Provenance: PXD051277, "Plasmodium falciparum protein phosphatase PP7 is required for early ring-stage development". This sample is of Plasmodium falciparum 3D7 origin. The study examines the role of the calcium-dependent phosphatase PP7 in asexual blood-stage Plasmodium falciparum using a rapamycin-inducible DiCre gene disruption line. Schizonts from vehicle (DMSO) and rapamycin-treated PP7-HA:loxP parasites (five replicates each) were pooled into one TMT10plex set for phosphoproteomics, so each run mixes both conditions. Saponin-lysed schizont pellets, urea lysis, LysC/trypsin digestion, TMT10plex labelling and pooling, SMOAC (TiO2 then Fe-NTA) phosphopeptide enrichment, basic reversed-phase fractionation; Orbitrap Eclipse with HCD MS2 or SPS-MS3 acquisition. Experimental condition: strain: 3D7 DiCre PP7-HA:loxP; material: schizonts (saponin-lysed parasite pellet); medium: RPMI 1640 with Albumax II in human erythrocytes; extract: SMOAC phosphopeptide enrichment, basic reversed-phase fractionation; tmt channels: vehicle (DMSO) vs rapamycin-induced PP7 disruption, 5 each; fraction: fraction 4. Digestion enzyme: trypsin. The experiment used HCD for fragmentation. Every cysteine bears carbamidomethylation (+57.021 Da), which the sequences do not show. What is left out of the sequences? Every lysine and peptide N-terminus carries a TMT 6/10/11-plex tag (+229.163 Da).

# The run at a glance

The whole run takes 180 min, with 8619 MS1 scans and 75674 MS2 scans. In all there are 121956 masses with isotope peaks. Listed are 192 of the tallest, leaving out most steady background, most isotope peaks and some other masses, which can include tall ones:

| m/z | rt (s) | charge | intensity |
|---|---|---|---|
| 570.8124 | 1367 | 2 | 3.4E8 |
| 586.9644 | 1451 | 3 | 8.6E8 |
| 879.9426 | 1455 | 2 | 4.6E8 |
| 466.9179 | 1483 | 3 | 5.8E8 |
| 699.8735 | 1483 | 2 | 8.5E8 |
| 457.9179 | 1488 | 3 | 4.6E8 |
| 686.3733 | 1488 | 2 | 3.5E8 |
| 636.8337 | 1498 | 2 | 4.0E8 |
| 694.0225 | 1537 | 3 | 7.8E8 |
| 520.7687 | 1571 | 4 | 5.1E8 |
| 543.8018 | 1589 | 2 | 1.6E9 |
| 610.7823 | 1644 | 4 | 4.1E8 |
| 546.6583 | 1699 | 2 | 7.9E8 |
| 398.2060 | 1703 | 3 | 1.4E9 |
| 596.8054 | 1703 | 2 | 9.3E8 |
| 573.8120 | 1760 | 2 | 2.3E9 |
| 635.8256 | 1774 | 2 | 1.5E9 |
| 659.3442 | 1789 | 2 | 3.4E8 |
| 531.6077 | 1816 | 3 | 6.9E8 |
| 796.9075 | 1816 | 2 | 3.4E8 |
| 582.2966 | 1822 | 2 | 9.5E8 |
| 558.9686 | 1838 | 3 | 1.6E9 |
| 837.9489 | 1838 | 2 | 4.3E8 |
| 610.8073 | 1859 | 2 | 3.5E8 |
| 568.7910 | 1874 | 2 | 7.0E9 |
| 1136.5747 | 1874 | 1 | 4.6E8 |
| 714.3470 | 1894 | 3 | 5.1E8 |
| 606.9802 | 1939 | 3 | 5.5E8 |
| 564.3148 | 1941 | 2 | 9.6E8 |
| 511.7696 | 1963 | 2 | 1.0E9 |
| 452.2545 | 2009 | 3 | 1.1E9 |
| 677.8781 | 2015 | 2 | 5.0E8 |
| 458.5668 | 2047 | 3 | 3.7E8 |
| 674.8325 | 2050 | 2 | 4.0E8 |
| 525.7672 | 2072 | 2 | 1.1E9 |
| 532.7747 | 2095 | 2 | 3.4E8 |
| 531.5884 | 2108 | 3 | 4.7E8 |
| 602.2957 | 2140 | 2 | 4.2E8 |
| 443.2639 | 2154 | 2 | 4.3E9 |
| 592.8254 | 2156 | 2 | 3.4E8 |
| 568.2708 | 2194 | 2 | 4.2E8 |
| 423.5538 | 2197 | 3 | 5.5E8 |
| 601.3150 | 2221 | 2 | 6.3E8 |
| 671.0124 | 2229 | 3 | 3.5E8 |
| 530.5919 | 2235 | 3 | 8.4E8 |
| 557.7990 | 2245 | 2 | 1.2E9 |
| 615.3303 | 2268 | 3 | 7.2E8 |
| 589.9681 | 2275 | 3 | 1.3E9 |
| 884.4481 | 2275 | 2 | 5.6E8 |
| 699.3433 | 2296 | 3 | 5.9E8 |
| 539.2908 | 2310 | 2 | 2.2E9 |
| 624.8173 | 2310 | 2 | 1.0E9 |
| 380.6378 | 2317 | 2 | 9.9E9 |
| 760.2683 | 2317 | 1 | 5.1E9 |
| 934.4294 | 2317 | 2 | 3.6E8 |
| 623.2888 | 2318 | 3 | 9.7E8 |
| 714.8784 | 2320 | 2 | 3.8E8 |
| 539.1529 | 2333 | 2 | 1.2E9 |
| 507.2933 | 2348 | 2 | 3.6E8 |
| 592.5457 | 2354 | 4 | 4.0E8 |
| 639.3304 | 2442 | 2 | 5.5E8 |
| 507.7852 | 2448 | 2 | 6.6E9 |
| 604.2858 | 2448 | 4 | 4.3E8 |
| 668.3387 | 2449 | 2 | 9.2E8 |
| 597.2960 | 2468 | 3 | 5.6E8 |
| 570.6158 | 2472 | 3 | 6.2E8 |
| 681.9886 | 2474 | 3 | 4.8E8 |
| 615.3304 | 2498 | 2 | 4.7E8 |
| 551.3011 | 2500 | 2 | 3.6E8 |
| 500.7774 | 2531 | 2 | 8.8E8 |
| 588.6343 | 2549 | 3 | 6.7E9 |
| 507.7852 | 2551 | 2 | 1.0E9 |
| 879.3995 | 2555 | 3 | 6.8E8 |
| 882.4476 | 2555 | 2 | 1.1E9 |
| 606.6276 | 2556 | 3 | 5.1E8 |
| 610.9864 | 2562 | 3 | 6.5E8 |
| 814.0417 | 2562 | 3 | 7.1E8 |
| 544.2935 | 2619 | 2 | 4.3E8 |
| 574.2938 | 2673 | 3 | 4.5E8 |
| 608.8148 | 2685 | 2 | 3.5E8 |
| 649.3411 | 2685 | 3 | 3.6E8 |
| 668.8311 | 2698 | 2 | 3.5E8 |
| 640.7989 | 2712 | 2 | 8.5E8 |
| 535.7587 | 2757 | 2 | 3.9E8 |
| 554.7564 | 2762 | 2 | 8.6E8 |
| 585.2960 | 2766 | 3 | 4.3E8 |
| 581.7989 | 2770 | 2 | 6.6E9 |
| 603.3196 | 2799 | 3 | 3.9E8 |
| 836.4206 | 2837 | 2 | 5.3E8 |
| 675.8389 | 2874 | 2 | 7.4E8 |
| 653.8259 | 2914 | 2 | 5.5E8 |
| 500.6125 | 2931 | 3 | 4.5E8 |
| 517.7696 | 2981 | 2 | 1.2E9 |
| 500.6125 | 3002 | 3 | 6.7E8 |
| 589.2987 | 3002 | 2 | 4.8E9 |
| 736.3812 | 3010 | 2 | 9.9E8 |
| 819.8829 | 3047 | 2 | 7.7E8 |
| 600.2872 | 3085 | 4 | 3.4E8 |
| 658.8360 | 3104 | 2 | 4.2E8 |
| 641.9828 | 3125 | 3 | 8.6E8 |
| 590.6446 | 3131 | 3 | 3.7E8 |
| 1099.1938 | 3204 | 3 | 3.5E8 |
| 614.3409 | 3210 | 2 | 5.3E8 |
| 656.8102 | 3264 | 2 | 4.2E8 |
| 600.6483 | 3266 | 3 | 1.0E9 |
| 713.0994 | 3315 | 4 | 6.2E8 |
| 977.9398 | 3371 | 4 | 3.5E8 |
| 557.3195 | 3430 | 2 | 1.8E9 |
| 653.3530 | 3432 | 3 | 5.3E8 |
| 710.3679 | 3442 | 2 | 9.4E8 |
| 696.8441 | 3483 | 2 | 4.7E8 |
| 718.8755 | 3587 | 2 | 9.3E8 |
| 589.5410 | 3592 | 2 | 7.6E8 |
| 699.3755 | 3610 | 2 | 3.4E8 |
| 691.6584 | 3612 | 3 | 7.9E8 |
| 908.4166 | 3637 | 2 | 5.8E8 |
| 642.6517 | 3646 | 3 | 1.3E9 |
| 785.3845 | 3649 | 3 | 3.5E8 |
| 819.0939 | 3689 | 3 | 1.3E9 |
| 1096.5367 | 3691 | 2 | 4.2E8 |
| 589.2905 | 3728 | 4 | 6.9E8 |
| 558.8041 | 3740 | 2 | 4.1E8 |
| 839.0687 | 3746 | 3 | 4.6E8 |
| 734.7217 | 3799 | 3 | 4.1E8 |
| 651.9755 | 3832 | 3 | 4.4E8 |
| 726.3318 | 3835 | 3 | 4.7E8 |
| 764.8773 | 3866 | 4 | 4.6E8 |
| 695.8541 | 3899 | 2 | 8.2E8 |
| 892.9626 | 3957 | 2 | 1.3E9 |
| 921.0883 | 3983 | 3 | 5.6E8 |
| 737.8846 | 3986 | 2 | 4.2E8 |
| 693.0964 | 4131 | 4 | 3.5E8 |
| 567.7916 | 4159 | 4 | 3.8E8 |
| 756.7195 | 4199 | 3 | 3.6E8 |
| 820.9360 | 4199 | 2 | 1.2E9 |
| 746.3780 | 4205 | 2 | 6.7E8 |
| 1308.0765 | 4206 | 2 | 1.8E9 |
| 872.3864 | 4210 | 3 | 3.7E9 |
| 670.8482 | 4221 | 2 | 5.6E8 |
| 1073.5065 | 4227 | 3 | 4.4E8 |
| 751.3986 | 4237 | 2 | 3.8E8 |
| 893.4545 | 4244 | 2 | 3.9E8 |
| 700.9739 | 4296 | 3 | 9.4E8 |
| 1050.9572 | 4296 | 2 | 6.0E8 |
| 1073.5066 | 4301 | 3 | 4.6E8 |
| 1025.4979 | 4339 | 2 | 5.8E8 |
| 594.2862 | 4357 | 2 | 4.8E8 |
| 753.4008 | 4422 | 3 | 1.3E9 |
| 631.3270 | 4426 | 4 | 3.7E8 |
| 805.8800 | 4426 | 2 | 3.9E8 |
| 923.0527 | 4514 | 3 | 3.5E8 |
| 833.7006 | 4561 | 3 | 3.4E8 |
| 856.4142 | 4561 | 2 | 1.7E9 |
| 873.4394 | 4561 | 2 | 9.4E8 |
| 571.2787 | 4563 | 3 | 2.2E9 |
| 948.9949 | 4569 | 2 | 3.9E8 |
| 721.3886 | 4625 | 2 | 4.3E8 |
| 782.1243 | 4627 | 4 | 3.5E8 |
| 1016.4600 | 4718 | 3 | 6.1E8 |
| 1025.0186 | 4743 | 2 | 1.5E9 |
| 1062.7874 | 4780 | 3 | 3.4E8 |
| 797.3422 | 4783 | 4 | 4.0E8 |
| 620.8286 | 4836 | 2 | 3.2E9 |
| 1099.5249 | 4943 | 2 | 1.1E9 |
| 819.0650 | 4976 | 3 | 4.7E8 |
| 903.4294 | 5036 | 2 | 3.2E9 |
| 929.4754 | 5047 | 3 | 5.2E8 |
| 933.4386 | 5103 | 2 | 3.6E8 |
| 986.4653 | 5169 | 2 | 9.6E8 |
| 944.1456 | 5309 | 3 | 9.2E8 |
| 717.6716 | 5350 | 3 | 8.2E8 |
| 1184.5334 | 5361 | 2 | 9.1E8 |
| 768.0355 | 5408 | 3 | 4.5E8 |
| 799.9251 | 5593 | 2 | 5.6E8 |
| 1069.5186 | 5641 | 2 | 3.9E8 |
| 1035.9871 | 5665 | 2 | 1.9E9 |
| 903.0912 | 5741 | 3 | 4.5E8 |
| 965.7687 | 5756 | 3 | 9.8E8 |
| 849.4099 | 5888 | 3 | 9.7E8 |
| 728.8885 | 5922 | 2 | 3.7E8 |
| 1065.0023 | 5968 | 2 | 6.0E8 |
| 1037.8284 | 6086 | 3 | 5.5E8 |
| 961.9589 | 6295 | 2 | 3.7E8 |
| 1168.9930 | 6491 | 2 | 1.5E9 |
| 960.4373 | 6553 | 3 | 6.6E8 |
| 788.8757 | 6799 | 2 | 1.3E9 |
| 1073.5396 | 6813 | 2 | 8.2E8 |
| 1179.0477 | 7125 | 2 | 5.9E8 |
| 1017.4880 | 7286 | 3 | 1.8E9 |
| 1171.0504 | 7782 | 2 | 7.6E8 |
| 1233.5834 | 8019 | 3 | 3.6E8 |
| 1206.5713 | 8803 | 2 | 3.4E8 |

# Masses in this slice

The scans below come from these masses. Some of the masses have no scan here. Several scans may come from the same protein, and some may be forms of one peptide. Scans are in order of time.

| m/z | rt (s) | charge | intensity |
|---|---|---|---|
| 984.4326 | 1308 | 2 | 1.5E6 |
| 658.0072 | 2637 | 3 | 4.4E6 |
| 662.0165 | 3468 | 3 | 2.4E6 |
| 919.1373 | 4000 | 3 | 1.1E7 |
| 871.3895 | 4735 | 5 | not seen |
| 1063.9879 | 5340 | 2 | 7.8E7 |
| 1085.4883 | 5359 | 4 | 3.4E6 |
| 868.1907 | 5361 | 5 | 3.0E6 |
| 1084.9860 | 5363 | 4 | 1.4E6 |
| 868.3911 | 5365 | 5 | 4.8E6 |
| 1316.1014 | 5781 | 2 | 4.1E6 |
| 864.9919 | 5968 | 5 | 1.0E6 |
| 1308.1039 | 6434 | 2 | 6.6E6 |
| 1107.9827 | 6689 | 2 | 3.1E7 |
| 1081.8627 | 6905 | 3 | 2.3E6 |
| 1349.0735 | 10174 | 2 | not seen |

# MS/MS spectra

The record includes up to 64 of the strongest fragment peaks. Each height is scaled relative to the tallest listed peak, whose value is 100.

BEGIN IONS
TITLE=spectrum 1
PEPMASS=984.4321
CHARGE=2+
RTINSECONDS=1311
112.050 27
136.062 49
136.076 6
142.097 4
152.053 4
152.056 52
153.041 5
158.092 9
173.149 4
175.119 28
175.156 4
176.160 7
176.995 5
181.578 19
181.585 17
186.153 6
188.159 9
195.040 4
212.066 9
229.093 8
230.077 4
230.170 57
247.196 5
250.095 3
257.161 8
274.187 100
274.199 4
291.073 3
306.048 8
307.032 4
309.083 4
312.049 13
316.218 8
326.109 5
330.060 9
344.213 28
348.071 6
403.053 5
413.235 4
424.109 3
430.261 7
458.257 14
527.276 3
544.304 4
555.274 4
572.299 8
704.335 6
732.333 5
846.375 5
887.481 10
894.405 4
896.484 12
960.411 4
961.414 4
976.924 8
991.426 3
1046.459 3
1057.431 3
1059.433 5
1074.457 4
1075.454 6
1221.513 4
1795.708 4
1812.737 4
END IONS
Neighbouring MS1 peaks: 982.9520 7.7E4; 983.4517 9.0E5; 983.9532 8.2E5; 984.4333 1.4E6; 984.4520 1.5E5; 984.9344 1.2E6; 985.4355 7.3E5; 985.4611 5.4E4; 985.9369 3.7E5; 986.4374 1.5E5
Leading candidate: NNNCNNNYNNNDVR
ID confidence: 0.99
From: Uncharacterized protein (PF3D7_0703200, Q8IC38)
Fragment annotation:
| m/z | ion |
|---|---|
| 175.119 | y1 |
| 274.187 | y2 |
| 894.405 | y7 |
| 344.213 | b1 |
| 458.257 | b2 |
| 572.299 | b3 |
| 732.333 | b4 |
| 846.375 | b5 |
| 960.411 | b6 |
| 1074.457 | b7 |
| 158.092 | y1-NH3 |
| 257.161 | y2-NH3 |
| 991.426 | y8-NH3 |
| 555.274 | b3-NH3 |
| 1057.431 | b7-NH3 |
| 316.218 | a1 |
| 430.261 | a2 |
| 544.304 | a3 |
| 704.335 | a4 |
| 1046.459 | a7 |
| 136.076 | imm(Y) |
| 230.170 | whole tag |
| 961.414 | b6 13C |

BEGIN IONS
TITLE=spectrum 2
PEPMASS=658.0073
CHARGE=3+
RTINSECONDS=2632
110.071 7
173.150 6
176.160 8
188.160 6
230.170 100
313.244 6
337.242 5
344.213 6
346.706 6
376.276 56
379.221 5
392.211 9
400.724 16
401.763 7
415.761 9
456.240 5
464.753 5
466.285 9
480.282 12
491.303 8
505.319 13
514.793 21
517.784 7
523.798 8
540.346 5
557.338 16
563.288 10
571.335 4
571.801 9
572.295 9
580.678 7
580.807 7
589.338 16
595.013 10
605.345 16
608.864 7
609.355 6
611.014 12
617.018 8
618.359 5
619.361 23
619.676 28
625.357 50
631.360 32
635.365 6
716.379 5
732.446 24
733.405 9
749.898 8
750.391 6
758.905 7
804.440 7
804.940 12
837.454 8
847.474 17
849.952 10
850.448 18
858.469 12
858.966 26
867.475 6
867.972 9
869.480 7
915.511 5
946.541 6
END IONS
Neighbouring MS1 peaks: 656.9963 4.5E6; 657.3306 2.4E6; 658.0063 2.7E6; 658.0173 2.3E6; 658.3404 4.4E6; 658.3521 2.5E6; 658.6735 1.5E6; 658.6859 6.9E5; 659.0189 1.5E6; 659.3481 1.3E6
Leading candidate: NEESKM[Oxidation]CNEK
ID confidence: 0.80
From: Uncharacterized protein (PF3D7_0703200, Q8IC38), if the peptide is right
Fragment annotation:
| m/z | ion |
|---|---|
| 376.276 | y1 |
| 505.319 | y2 |
| 619.361 | y3 |
| 750.391 | y8++ |
| 344.213 | b1 |
| 523.798 | b5++ |
| 514.793 | b5-H2O++ |
| 230.170 | whole tag |

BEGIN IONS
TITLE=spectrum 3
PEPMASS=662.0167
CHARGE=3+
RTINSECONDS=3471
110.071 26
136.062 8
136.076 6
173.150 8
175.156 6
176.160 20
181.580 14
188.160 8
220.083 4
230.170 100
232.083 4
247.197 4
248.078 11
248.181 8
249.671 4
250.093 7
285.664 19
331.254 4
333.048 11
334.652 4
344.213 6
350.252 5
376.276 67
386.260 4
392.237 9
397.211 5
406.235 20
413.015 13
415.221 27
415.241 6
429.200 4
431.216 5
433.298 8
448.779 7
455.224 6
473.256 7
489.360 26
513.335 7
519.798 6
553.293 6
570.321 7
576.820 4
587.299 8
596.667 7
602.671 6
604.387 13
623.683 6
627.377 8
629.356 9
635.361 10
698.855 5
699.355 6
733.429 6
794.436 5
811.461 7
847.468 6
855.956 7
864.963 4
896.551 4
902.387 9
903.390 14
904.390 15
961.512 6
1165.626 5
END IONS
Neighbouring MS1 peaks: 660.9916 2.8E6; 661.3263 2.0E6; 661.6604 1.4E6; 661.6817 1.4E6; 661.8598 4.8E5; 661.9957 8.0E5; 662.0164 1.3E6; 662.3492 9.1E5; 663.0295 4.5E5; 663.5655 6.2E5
Leading candidate: S[Phospho]RDIQINNEDIK with an M+1 precursor
ID confidence: 0.99
From: Uncharacterized protein (PF3D7_0703200, Q8IC38)
Fragment annotation:
| m/z | ion |
|---|---|
| 376.276 | y1 |
| 489.360 | y2 |
| 604.387 | y3 |
| 733.429 | y4 |
| 847.468 | y5 |
| 961.512 | y6 |
| 334.652 | b3++ |
| 455.224 | b5++ |
| 570.321 | b3-H3PO4 |
| 285.664 | b3-H3PO4++ |
| 811.461 | b5-H3PO4 |
| 406.235 | b5-H3PO4++ |
| 519.798 | b7-H3PO4++ |
| 576.820 | b8-H3PO4++ |
| 698.855 | b10-H3PO4++ |
| 230.170 | whole tag |
| 699.355 | b10-H3PO4++ 13C |

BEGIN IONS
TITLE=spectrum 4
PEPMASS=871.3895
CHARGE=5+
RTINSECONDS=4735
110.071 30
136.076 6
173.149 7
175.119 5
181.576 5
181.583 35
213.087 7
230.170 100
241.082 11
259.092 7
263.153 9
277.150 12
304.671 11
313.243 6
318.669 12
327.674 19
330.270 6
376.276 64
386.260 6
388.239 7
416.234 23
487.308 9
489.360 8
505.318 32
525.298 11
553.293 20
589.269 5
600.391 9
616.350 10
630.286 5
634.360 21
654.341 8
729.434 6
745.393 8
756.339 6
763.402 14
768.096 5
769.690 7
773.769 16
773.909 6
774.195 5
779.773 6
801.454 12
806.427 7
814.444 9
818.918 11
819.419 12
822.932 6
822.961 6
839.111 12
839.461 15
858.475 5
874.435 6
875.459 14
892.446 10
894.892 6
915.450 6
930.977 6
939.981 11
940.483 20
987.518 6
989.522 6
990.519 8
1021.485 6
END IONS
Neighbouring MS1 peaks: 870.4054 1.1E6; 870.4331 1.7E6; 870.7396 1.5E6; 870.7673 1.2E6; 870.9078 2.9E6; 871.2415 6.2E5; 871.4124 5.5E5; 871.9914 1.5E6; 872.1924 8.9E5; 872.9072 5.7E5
Leading candidate: GEHTFNM[Oxidation]NM[Oxidation]HNYNNNS[Phospho]EVELKEEEEEEEK
ID confidence: 0.75
Other contenders: GEHTFNM[Oxidation]NM[Oxidation]HNY[Phospho]NNNSEVELKEEEEEEEK 0.20
From: Uncharacterized protein (PF3D7_0703200, Q8IC38)
Fragment annotation under the best match:
| m/z | ion |
|---|---|
| 376.276 | y1 |
| 505.318 | y2 |
| 634.360 | y3 |
| 763.402 | y4 |
| 892.446 | y5 |
| 1021.485 | y6 |
| 818.918 | y9++ |
| 875.459 | y10++ |
| 939.981 | y11++ |
| 989.522 | y12++ |
| 416.234 | b2 |
| 553.293 | b3 |
| 277.150 | b3++ |
| 654.341 | b4 |
| 327.674 | b4++ |
| 915.450 | b6 |
| 487.308 | y2-H2O |
| 616.350 | y3-H2O |
| 745.393 | y4-H2O |
| 874.435 | y5-H2O |
| 930.977 | y11-H2O++ |
| 318.669 | b4-H2O++ |
| 388.239 | a2 |
| 525.298 | a3 |
| 241.082 | internal EE-H2O |
| 259.092 | internal EE |
| 600.391 | internal ELK |
| 729.434 | internal ELKE |
| 110.071 | imm(H) |
| 136.076 | imm(Y) |
| 230.170 | whole tag |
| 819.419 | y9++ 13C |
| 940.483 | y11++ 13C |

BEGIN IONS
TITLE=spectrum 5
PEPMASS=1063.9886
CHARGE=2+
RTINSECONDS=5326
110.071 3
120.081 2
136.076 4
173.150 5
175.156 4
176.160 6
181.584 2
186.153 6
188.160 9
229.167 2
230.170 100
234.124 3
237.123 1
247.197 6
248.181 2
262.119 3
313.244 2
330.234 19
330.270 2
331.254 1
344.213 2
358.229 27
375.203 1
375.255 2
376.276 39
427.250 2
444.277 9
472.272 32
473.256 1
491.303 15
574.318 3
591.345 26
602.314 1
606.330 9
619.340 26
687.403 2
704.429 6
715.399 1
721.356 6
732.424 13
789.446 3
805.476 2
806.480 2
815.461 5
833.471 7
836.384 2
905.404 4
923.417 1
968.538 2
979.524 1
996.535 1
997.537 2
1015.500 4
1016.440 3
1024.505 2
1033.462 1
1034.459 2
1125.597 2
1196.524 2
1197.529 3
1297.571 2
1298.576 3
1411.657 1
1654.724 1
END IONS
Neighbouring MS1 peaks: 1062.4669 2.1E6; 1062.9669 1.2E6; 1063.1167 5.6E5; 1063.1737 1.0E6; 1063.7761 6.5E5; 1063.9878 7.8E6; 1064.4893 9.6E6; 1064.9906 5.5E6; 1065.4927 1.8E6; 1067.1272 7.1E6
Leading candidate: QNFLTYQS[Phospho]DDDDK
ID confidence: 0.98
From: Uncharacterized protein (PF3D7_0703200, Q8IC38)
Fragment annotation:
| m/z | ion |
|---|---|
| 376.276 | y1 |
| 491.303 | y2 |
| 606.330 | y3 |
| 721.356 | y4 |
| 836.384 | y5 |
| 358.229 | b1 |
| 472.272 | b2 |
| 619.340 | b3 |
| 732.424 | b4 |
| 833.471 | b5 |
| 996.535 | b6 |
| 905.404 | y6-H3PO4 |
| 1033.462 | y7-H3PO4 |
| 1196.524 | y8-H3PO4 |
| 1297.571 | y9-H3PO4 |
| 602.314 | b3-NH3 |
| 715.399 | b4-NH3 |
| 815.461 | b5-H2O |
| 330.234 | a1 |
| 444.277 | a2 |
| 591.345 | a3 |
| 704.429 | a4 |
| 805.476 | a5 |
| 968.538 | a6 |
| 234.124 | internal NF-CO |
| 262.119 | internal NF |
| 375.203 | internal NFL |
| 120.081 | imm(F) |
| 136.076 | imm(Y) |
| 230.170 | whole tag |
| 1197.529 | y8-H3PO4 13C |

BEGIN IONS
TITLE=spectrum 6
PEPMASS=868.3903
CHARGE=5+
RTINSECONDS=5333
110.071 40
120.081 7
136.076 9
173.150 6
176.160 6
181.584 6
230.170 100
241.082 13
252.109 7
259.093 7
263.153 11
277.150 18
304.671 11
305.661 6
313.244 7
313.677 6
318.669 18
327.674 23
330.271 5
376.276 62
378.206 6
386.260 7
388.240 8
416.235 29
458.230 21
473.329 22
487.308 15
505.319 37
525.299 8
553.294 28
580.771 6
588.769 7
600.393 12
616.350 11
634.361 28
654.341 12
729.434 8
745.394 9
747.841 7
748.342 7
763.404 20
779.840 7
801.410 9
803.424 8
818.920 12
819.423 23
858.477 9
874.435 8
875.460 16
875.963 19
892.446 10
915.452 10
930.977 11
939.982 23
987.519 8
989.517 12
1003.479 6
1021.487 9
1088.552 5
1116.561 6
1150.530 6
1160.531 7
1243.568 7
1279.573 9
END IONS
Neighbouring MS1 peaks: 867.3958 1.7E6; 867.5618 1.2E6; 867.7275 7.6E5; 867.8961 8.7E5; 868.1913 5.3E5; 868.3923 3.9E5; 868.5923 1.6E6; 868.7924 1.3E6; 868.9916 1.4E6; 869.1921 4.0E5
Leading candidate: GEHTFNMNM[Oxidation]HNYNNNS[Phospho]EVELKEEEEEEEK with an M+1 precursor
ID confidence: 0.70
Other contenders: GEHTFNM[Oxidation]NMHNYNNNS[Phospho]EVELKEEEEEEEK with an M+1 precursor 0.05; GEHTFNMNM[Oxidation]HNYNNN[Deamidated]S[Phospho]EVELKEEEEEEEK 0.05; GEHTFNMNM[Oxidation]HNY[Phospho]NNNSEVELKEEEEEEEK with an M+1 precursor 0.05
From: Uncharacterized protein (PF3D7_0703200, Q8IC38)
Fragment annotation under the best match:
| m/z | ion |
|---|---|
| 376.276 | y1 |
| 505.319 | y2 |
| 634.361 | y3 |
| 763.404 | y4 |
| 892.446 | y5 |
| 1021.487 | y6 |
| 1150.530 | y7 |
| 1279.573 | y8 |
| 818.920 | y9++ |
| 875.460 | y10++ |
| 939.982 | y11++ |
| 989.517 | y12++ |
| 416.235 | b2 |
| 553.294 | b3 |
| 277.150 | b3++ |
| 654.341 | b4 |
| 327.674 | b4++ |
| 801.410 | b5 |
| 915.452 | b6 |
| 458.230 | b6++ |
| 1160.531 | b8 |
| 580.771 | b8++ |
| 779.840 | b11++ |
| 487.308 | y2-H2O |
| 616.350 | y3-H2O |
| 745.394 | y4-H2O |
| 874.435 | y5-H2O |
| 1003.479 | y6-H2O |
| 930.977 | y11-H2O++ |
| 1088.552 | y14-H3PO4++ |
| 318.669 | b4-H2O++ |
| 1243.568 | b9-CH4SO |
| 388.240 | a2 |
| 525.299 | a3 |
| 241.082 | internal EE-H2O |
| 252.109 | internal HN |
| 259.093 | internal EE |
| 600.393 | internal ELK |
| 729.434 | internal ELKE |
| 110.071 | imm(H) |
| 120.081 | imm(F) |
| 136.076 | imm(Y) |
| 230.170 | whole tag |
| 819.423 | y9++ 13C |
| 875.963 | y10++ 13C |

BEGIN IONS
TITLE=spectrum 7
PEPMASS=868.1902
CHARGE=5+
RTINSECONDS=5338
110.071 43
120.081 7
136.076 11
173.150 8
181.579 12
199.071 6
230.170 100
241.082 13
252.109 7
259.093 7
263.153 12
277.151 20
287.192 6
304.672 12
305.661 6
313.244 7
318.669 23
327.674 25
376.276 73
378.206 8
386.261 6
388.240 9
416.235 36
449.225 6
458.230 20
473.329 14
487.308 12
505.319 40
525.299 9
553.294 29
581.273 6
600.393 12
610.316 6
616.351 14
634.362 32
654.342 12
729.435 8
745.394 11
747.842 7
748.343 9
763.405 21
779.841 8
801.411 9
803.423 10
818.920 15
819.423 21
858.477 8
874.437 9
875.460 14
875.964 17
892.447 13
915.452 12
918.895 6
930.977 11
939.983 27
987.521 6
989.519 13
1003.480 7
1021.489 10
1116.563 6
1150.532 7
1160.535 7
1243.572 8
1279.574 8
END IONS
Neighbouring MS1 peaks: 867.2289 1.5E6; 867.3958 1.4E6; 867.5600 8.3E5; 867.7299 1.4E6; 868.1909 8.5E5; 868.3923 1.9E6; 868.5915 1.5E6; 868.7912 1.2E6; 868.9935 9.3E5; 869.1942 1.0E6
Leading candidate: GEHTFNMNM[Oxidation]HNYNNNS[Phospho]EVELKEEEEEEEK
ID confidence: 0.85
Other contenders: GEHTFNMNM[Oxidation]HNY[Phospho]NNNSEVELKEEEEEEEK 0.10; GEHTFNM[Oxidation]NMHNYNNNS[Phospho]EVELKEEEEEEEK 0.05
From: Uncharacterized protein (PF3D7_0703200, Q8IC38)
Fragment annotation under the best match:
| m/z | ion |
|---|---|
| 376.276 | y1 |
| 505.319 | y2 |
| 634.362 | y3 |
| 763.405 | y4 |
| 892.447 | y5 |
| 1021.489 | y6 |
| 1150.532 | y7 |
| 1279.574 | y8 |
| 818.920 | y9++ |
| 875.460 | y10++ |
| 939.983 | y11++ |
| 989.519 | y12++ |
| 287.192 | b1 |
| 416.235 | b2 |
| 553.294 | b3 |
| 277.151 | b3++ |
| 654.342 | b4 |
| 327.674 | b4++ |
| 801.411 | b5 |
| 915.452 | b6 |
| 458.230 | b6++ |
| 1160.535 | b8 |
| 779.841 | b11++ |
| 487.308 | y2-H2O |
| 616.351 | y3-H2O |
| 745.394 | y4-H2O |
| 874.437 | y5-H2O |
| 1003.480 | y6-H2O |
| 930.977 | y11-H2O++ |
| 318.669 | b4-H2O++ |
| 449.225 | b6-H2O++ |
| 1243.572 | b9-CH4SO |
| 388.240 | a2 |
| 525.299 | a3 |
| 241.082 | internal EE-H2O |
| 252.109 | internal HN |
| 259.093 | internal EE |
| 600.393 | internal ELK |
| 729.435 | internal ELKE |
| 110.071 | imm(H) |
| 120.081 | imm(F) |
| 136.076 | imm(Y) |
| 230.170 | whole tag |
| 819.423 | y9++ 13C |
| 875.964 | y10++ 13C |

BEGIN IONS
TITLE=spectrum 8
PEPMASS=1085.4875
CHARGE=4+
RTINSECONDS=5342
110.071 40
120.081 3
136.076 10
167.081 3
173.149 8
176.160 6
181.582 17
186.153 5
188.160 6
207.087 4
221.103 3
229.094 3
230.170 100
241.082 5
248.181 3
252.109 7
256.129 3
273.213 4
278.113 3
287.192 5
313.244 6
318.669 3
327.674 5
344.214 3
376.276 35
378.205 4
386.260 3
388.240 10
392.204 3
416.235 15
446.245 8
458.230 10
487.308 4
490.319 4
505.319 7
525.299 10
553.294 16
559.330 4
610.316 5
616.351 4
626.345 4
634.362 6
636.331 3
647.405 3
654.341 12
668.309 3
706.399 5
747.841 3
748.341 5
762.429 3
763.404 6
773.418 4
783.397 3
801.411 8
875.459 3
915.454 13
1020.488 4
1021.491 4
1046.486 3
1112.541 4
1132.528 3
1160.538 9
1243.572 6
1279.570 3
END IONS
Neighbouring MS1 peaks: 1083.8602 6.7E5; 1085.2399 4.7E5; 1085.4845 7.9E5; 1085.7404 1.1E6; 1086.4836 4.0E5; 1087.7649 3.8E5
Leading candidate: GEHTFNMNM[Oxidation]HNYNNNS[Phospho]EVELKEEEEEEEK with an M+2 precursor
ID confidence: 0.70
Other contenders: GEHTFNMNM[Oxidation]HNY[Phospho]NNNSEVELKEEEEEEEK with an M+2 precursor 0.25
From: Uncharacterized protein (PF3D7_0703200, Q8IC38)
Fragment annotation under the best match:
| m/z | ion |
|---|---|
| 376.276 | y1 |
| 505.319 | y2 |
| 634.362 | y3 |
| 763.404 | y4 |
| 1021.491 | y6 |
| 1279.570 | y8 |
| 875.459 | y10++ |
| 287.192 | b1 |
| 416.235 | b2 |
| 553.294 | b3 |
| 654.341 | b4 |
| 327.674 | b4++ |
| 801.411 | b5 |
| 915.454 | b6 |
| 458.230 | b6++ |
| 1046.486 | b7 |
| 1160.538 | b8 |
| 487.308 | y2-H2O |
| 616.351 | y3-H2O |
| 1132.528 | y7-H2O |
| 636.331 | b4-H2O |
| 318.669 | b4-H2O++ |
| 783.397 | b5-H2O |
| 392.204 | b5-H2O++ |
| 1243.572 | b9-CH4SO |
| 388.240 | a2 |
| 525.299 | a3 |
| 626.345 | a4 |
| 773.418 | a5 |
| 229.094 | internal NN |
| 252.109 | internal HN |
| 278.113 | internal NY |
| 110.071 | imm(H) |
| 120.081 | imm(F) |
| 136.076 | imm(Y) |
| 230.170 | whole tag |

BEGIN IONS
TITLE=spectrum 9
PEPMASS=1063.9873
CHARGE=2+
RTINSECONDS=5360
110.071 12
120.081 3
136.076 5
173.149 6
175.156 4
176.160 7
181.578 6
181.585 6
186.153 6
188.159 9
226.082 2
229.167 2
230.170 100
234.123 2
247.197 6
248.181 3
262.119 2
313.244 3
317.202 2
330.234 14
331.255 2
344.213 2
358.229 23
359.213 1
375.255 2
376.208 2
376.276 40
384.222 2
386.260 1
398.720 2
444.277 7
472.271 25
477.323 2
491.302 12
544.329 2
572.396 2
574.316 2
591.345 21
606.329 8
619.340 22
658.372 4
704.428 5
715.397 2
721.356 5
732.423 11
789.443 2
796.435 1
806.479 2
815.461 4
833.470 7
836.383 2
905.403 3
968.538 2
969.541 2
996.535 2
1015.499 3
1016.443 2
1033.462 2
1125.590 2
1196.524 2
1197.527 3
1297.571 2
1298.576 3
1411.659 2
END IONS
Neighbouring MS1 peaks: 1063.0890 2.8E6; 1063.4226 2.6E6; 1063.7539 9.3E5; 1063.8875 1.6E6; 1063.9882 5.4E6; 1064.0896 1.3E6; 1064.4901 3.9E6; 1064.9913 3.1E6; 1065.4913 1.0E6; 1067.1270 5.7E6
The same precursor as scan 5. The peaks in common include that scan's b4, b5, b6, y1, y2, y3, y4 and y5.
Leading candidate: QNFLTYQS[Phospho]DDDDK
ID confidence: 0.99
From: Uncharacterized protein (PF3D7_0703200, Q8IC38)
Fragment annotation:
| m/z | ion |
|---|---|
| 376.276 | y1 |
| 491.302 | y2 |
| 606.329 | y3 |
| 721.356 | y4 |
| 836.383 | y5 |
| 358.229 | b1 |
| 472.271 | b2 |
| 619.340 | b3 |
| 732.423 | b4 |
| 833.470 | b5 |
| 996.535 | b6 |
| 905.403 | y6-H3PO4 |
| 1033.462 | y7-H3PO4 |
| 1196.524 | y8-H3PO4 |
| 1297.571 | y9-H3PO4 |
| 715.397 | b4-NH3 |
| 815.461 | b5-H2O |
| 330.234 | a1 |
| 444.277 | a2 |
| 591.345 | a3 |
| 704.428 | a4 |
| 968.538 | a6 |
| 234.123 | internal NF-CO |
| 262.119 | internal NF |
| 120.081 | imm(F) |
| 136.076 | imm(Y) |
| 230.170 | whole tag |

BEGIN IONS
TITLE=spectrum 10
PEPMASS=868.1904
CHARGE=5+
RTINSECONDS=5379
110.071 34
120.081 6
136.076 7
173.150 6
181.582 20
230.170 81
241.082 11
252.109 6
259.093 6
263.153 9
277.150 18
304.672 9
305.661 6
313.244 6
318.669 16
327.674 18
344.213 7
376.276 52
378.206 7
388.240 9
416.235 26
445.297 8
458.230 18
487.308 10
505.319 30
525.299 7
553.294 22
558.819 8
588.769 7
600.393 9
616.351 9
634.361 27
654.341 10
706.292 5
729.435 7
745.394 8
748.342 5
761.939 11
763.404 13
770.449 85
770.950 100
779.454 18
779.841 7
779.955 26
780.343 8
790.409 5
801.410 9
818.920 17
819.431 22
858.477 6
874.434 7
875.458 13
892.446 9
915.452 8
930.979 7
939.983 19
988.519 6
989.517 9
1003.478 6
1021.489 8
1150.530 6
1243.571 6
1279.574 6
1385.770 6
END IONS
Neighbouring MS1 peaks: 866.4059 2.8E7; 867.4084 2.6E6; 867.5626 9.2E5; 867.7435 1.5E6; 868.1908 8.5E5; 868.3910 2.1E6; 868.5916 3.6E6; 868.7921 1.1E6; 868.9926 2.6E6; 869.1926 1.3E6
The same precursor as scan 7. A modification may sit on another residue here, which would move the fragments between the two sites. Recurring here: that scan's y5, y6, y7, y8, y9++, y10++, y11++ and y12++.
Leading candidate: GEHTFNM[Oxidation]NMHNYNNNS[Phospho]EVELKEEEEEEEK
ID confidence: 0.65
Other contenders: GEHTFNM[Oxidation]NMHNY[Phospho]NNNSEVELKEEEEEEEK 0.25; GEHTFNMNM[Oxidation]HNYNNNS[Phospho]EVELKEEEEEEEK 0.05
From: Uncharacterized protein (PF3D7_0703200, Q8IC38)
Fragment annotation under the best match:
| m/z | ion |
|---|---|
| 376.276 | y1 |
| 505.319 | y2 |
| 634.361 | y3 |
| 763.404 | y4 |
| 892.446 | y5 |
| 1021.489 | y6 |
| 1150.530 | y7 |
| 1279.574 | y8 |
| 818.920 | y9++ |
| 875.458 | y10++ |
| 939.983 | y11++ |
| 989.517 | y12++ |
| 416.235 | b2 |
| 553.294 | b3 |
| 277.150 | b3++ |
| 654.341 | b4 |
| 327.674 | b4++ |
| 801.410 | b5 |
| 915.452 | b6 |
| 458.230 | b6++ |
| 588.769 | b8++ |
| 779.841 | b11++ |
| 487.308 | y2-H2O |
| 616.351 | y3-H2O |
| 745.394 | y4-H2O |
| 874.434 | y5-H2O |
| 1003.478 | y6-H2O |
| 930.979 | y11-H2O++ |
| 318.669 | b4-H2O++ |
| 1243.571 | b9-CH4SO |
| 388.240 | a2 |
| 525.299 | a3 |
| 241.082 | internal EE-H2O |
| 252.109 | internal HN |
| 259.093 | internal EE |
| 600.393 | internal ELK |
| 729.435 | internal ELKE |
| 110.071 | imm(H) |
| 120.081 | imm(F) |
| 136.076 | imm(Y) |
| 230.170 | whole tag |
| 780.343 | b11++ 13C |

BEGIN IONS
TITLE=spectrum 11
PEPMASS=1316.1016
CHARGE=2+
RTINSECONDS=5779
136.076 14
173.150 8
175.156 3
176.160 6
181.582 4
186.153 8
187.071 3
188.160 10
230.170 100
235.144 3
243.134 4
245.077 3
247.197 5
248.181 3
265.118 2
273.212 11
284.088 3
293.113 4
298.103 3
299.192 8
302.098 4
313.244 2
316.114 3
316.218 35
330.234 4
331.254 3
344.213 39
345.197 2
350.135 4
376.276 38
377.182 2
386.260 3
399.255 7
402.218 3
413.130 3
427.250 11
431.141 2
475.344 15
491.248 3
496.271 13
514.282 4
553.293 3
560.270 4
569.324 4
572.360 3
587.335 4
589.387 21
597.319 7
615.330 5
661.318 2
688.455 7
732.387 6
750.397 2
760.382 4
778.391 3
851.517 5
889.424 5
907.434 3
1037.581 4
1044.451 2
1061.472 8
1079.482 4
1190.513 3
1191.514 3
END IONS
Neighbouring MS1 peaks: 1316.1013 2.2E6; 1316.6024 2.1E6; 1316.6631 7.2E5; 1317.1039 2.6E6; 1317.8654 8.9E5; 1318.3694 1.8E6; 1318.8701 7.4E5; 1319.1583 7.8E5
Leading candidate: NM[Oxidation]S[Phospho]TYEGDELEGEYVNVK
ID confidence: 0.70
Other contenders: NM[Oxidation]STY[Phospho]EGDELEGEYVNVK 0.15; NM[Oxidation]ST[Phospho]YEGDELEGEYVNVK 0.15
From: Uncharacterized protein (PF3D7_0703200, Q8IC38)
Fragment annotation under the best match:
| m/z | ion |
|---|---|
| 376.276 | y1 |
| 475.344 | y2 |
| 589.387 | y3 |
| 688.455 | y4 |
| 851.517 | y5 |
| 1037.581 | y7 |
| 344.213 | b1 |
| 491.248 | b2 |
| 572.360 | y3-NH3 |
| 427.250 | b2-CH4SO |
| 560.270 | b3-H3PO4 |
| 661.318 | b4-H3PO4 |
| 316.218 | a1 |
| 284.088 | internal EGD-H2O |
| 298.103 | internal EGE-H2O |
| 302.098 | internal EGD |
| 316.114 | internal EGE |
| 350.135 | internal YEG |
| 377.182 | internal YVN |
| 431.141 | internal EGDE |
| 136.076 | imm(Y) |
| 230.170 | whole tag |

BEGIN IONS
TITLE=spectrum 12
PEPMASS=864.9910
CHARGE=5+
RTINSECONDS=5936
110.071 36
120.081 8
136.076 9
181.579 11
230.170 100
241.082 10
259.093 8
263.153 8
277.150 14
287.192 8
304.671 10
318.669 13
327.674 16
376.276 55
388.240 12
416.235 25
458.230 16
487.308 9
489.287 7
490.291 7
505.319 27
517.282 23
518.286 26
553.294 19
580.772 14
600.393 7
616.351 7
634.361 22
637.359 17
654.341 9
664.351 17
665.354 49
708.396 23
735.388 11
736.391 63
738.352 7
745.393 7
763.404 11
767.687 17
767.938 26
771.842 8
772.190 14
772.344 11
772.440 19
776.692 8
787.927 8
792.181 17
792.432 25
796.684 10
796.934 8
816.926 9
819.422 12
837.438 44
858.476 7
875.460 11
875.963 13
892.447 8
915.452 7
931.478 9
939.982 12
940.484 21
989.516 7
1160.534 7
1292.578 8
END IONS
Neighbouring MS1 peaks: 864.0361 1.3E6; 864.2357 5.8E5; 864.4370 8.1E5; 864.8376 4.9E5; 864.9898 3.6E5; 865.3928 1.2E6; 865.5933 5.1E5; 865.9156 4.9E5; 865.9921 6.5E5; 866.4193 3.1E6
Against scan 7, the neutral mass is about 16.00 Da lighter. Shared peaks include scan 7's y1, y2, y3, y4, y5, y10++, y11++ and y12++. Moved by the same mass, divided by the ion's charge: that scan's b11++ to 771.842.
Leading candidate: GEHTFNMNMHNY[Phospho]NNNSEVELKEEEEEEEK
ID confidence: 0.60
Other contenders: GEHTFNMNMHNYNNNS[Phospho]EVELKEEEEEEEK 0.35
From: Uncharacterized protein (PF3D7_0703200, Q8IC38)
Fragment annotation under the best match:
| m/z | ion |
|---|---|
| 376.276 | y1 |
| 505.319 | y2 |
| 634.361 | y3 |
| 763.404 | y4 |
| 892.447 | y5 |
| 875.460 | y10++ |
| 939.982 | y11++ |
| 989.516 | y12++ |
| 287.192 | b1 |
| 416.235 | b2 |
| 553.294 | b3 |
| 277.150 | b3++ |
| 654.341 | b4 |
| 327.674 | b4++ |
| 915.452 | b6 |
| 458.230 | b6++ |
| 1160.534 | b8 |
| 580.772 | b8++ |
| 771.842 | b11++ |
| 487.308 | y2-H2O |
| 616.351 | y3-H2O |
| 745.393 | y4-H2O |
| 931.478 | y11-NH3++ |
| 318.669 | b4-H2O++ |
| 388.240 | a2 |
| 600.393 | internal ELK |
| 110.071 | imm(H) |
| 120.081 | imm(F) |
| 136.076 | imm(Y) |
| 230.170 | whole tag |
| 772.344 | b11++ 13C |
| 875.963 | y10++ 13C |
| 940.484 | y11++ 13C |

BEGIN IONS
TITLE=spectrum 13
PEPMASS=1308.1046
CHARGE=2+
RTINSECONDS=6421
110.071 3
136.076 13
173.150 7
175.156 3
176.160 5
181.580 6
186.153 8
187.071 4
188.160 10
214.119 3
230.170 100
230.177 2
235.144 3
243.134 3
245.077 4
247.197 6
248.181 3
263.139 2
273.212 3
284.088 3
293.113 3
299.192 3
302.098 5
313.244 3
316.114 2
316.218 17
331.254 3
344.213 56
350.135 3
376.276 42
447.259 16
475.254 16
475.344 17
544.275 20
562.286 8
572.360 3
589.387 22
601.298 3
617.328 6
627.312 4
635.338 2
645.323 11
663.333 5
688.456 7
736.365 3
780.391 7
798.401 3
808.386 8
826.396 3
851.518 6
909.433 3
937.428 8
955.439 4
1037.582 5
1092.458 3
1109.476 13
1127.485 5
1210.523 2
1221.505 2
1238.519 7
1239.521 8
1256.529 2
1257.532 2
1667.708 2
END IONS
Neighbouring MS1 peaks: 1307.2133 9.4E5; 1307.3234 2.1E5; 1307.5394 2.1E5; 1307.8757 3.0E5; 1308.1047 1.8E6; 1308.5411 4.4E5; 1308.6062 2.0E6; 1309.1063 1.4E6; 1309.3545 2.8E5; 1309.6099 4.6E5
Leading candidate: NMST[Phospho]YEGDELEGEYVNVK
ID confidence: 0.60
Other contenders: NMSTYEGDELEGEY[Phospho]VNVK 0.30; NMS[Phospho]TYEGDELEGEYVNVK 0.10
From: Uncharacterized protein (PF3D7_0703200, Q8IC38)
Fragment annotation under the best match:
| m/z | ion |
|---|---|
| 376.276 | y1 |
| 475.344 | y2 |
| 589.387 | y3 |
| 688.456 | y4 |
| 851.518 | y5 |
| 1037.582 | y7 |
| 344.213 | b1 |
| 475.254 | b2 |
| 562.286 | b3 |
| 572.360 | y3-NH3 |
| 1127.485 | y17-H2O++ |
| 544.275 | b3-H2O |
| 645.323 | b4-H3PO4 |
| 808.386 | b5-H3PO4 |
| 937.428 | b6-H3PO4 |
| 1109.476 | b8-H3PO4 |
| 1238.519 | b9-H3PO4 |
| 316.218 | a1 |
| 447.259 | a2 |
| 187.071 | internal EG |
| 214.119 | internal VN |
| 235.144 | internal YV-CO |
| 243.134 | internal EL |
| 245.077 | internal DE |
| 263.139 | internal YV |
| 284.088 | internal EGD-H2O |
| 293.113 | internal YE |
| 302.098 | internal EGD |
| 316.114 | internal EGE |
| 350.135 | internal YEG |
| 136.076 | imm(Y) |
| 230.170 | whole tag |
| 1239.521 | b9-H3PO4 13C |

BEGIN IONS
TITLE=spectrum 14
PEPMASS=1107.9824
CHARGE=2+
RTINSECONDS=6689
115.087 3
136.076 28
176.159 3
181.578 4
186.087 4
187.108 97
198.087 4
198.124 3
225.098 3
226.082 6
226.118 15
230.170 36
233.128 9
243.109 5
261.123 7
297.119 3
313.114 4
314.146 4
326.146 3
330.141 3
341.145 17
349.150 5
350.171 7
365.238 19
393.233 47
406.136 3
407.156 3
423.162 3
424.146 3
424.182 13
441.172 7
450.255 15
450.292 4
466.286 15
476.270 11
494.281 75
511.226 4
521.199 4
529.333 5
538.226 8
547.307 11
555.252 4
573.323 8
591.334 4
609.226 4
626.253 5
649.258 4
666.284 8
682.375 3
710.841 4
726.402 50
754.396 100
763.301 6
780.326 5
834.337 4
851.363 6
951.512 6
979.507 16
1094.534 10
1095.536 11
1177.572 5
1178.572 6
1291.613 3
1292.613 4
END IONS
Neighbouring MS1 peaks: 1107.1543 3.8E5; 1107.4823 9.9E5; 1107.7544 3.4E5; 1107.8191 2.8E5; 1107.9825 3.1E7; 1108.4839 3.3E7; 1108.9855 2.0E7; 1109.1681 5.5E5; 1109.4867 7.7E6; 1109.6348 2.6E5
Leading candidate: YTPYPQDT[Phospho]NQNAYYPA
ID confidence: 0.98
From: Glideosome associated protein with multiple membrane spans 3 (PF3D7_1406800, Q8IM26)
Fragment annotation:
| m/z | ion |
|---|---|
| 187.108 | y2 |
| 350.171 | y3 |
| 393.233 | b1 |
| 494.281 | b2 |
| 591.334 | b3 |
| 754.396 | b4 |
| 979.507 | b6 |
| 1094.534 | b7 |
| 476.270 | b2-H2O |
| 573.323 | b3-H2O |
| 1177.572 | b8-H3PO4 |
| 1291.613 | b9-H3PO4 |
| 365.238 | a1 |
| 466.286 | a2 |
| 726.402 | a4 |
| 951.512 | a6 |
| 186.087 | internal NA |
| 198.124 | internal PQ-CO |
| 226.118 | internal PQ |
| 233.128 | internal PY-CO |
| 243.109 | internal NQ |
| 261.123 | internal PY |
| 314.146 | internal QNA |
| 341.145 | internal PQD |
| 349.150 | internal NAY |
| 136.076 | imm(Y) |
| 230.170 | whole tag |
| 1095.536 | b7 13C |
| 1178.572 | b8-H3PO4 13C |
| 1292.613 | b9-H3PO4 13C |

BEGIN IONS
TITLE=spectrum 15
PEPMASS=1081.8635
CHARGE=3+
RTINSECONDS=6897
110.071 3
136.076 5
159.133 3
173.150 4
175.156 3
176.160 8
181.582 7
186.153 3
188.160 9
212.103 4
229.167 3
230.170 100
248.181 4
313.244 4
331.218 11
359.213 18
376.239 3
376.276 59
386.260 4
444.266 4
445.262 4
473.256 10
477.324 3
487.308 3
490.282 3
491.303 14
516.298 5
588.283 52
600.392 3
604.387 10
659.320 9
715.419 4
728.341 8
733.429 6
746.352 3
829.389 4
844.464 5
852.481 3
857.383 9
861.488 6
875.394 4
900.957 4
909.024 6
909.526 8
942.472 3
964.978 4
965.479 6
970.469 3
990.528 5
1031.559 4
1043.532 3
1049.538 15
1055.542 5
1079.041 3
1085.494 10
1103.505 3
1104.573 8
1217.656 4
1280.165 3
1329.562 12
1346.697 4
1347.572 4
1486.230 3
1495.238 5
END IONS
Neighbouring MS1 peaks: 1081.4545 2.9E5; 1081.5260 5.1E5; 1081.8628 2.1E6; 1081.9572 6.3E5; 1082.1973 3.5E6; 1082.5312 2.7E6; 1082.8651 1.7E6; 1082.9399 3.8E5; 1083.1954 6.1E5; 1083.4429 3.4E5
Leading candidate: ENDAS[Phospho]EIDEDIKEINEQEIDK
ID confidence: 0.99
From: Uncharacterized protein (PF3D7_0703200, Q8IC38)
Fragment annotation:
| m/z | ion |
|---|---|
| 376.276 | y1 |
| 491.303 | y2 |
| 604.387 | y3 |
| 733.429 | y4 |
| 861.488 | y5 |
| 990.528 | y6 |
| 1104.573 | y7 |
| 1217.656 | y8 |
| 1346.697 | y9 |
| 852.481 | y10++ |
| 909.024 | y11++ |
| 359.213 | b1 |
| 473.256 | b2 |
| 588.283 | b3 |
| 659.320 | b4 |
| 715.419 | y4-H2O |
| 844.464 | y5-NH3 |
| 728.341 | b5-H3PO4 |
| 857.383 | b6-H3PO4 |
| 970.469 | b7-H3PO4 |
| 1085.494 | b8-H3PO4 |
| 1329.562 | b10-H3PO4 |
| 964.978 | b13-H3PO4++ |
| 331.218 | a1 |
| 445.262 | a2 |
| 487.308 | internal KE |
| 600.392 | internal IKE |
| 230.170 | whole tag |
| 909.526 | y11++ 13C |
| 965.479 | b13-H3PO4++ 13C |

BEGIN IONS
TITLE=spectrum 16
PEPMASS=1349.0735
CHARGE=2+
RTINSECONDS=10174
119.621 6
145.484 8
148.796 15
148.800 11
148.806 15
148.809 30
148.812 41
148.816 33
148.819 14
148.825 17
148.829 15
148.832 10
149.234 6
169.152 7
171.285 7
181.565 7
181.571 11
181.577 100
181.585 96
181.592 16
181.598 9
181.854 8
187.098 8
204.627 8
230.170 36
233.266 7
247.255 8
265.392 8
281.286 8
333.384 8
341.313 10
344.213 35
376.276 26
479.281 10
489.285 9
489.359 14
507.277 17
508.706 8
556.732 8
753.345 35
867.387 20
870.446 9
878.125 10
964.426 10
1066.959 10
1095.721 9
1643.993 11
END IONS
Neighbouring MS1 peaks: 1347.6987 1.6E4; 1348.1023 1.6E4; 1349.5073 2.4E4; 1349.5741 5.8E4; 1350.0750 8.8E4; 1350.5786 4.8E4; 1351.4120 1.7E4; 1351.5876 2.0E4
Leading candidate: unassigned

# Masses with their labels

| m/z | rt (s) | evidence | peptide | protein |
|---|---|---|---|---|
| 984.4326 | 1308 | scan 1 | NNNCNNNYNNNDVR | Uncharacterized protein (Q8IC38) |
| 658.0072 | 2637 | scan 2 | NEESKM[Oxidation]CNEK (uncertain) | Uncharacterized protein (Q8IC38), if the peptide is right |
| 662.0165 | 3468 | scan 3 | S[Phospho]RDIQINNEDIK with an M+1 precursor | Uncharacterized protein (Q8IC38) |
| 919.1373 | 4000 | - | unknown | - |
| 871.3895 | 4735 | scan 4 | GEHTFNM[Oxidation]NM[Oxidation]HNYNNNS[Phospho]EVELKEEEEEEEK (site uncertain) | Uncharacterized protein (Q8IC38) |
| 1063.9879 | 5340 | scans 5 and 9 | QNFLTYQS[Phospho]DDDDK | Uncharacterized protein (Q8IC38) |
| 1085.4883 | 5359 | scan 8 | GEHTFNMNM[Oxidation]HNYNNNS[Phospho]EVELKEEEEEEEK with an M+2 precursor (site uncertain) | Uncharacterized protein (Q8IC38) |
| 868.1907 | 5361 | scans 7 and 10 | GEHTFNMNM[Oxidation]HNYNNNS[Phospho]EVELKEEEEEEEK (site uncertain) | Uncharacterized protein (Q8IC38) |
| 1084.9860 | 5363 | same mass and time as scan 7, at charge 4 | GEHTFNMNM[Oxidation]HNYNNNS[Phospho]EVELKEEEEEEEK (site uncertain) | Uncharacterized protein (Q8IC38) |
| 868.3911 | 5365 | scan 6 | GEHTFNMNM[Oxidation]HNYNNNS[Phospho]EVELKEEEEEEEK with an M+1 precursor (modification uncertain) | Uncharacterized protein (Q8IC38) |
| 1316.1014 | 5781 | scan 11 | NM[Oxidation]S[Phospho]TYEGDELEGEYVNVK (site uncertain) | Uncharacterized protein (Q8IC38) |
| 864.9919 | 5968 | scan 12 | GEHTFNMNMHNY[Phospho]NNNSEVELKEEEEEEEK (site uncertain) | Uncharacterized protein (Q8IC38) |
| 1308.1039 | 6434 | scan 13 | NMST[Phospho]YEGDELEGEYVNVK (site uncertain) | Uncharacterized protein (Q8IC38) |
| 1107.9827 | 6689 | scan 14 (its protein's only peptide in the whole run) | YTPYPQDT[Phospho]NQNAYYPA | Glideosome associated protein with multiple membrane spans 3 (Q8IM26) (rests on one peptide) |
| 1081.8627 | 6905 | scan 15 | ENDAS[Phospho]EIDEDIKEINEQEIDK | Uncharacterized protein (Q8IC38) |
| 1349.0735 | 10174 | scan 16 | unknown | - |

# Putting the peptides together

- Scans 1, 3, 4, 5, 6, 7, 8, 9, 10, 11, 12, 13 and 15: 6 peptides of Uncharacterized protein (PF3D7_0703200, Q8IC38). These scans cover residues 113-130, 206-234, 275-286, 760-773, 894-914 and 1449-1461 of its 1540 residues. Scan 2 may belong here too.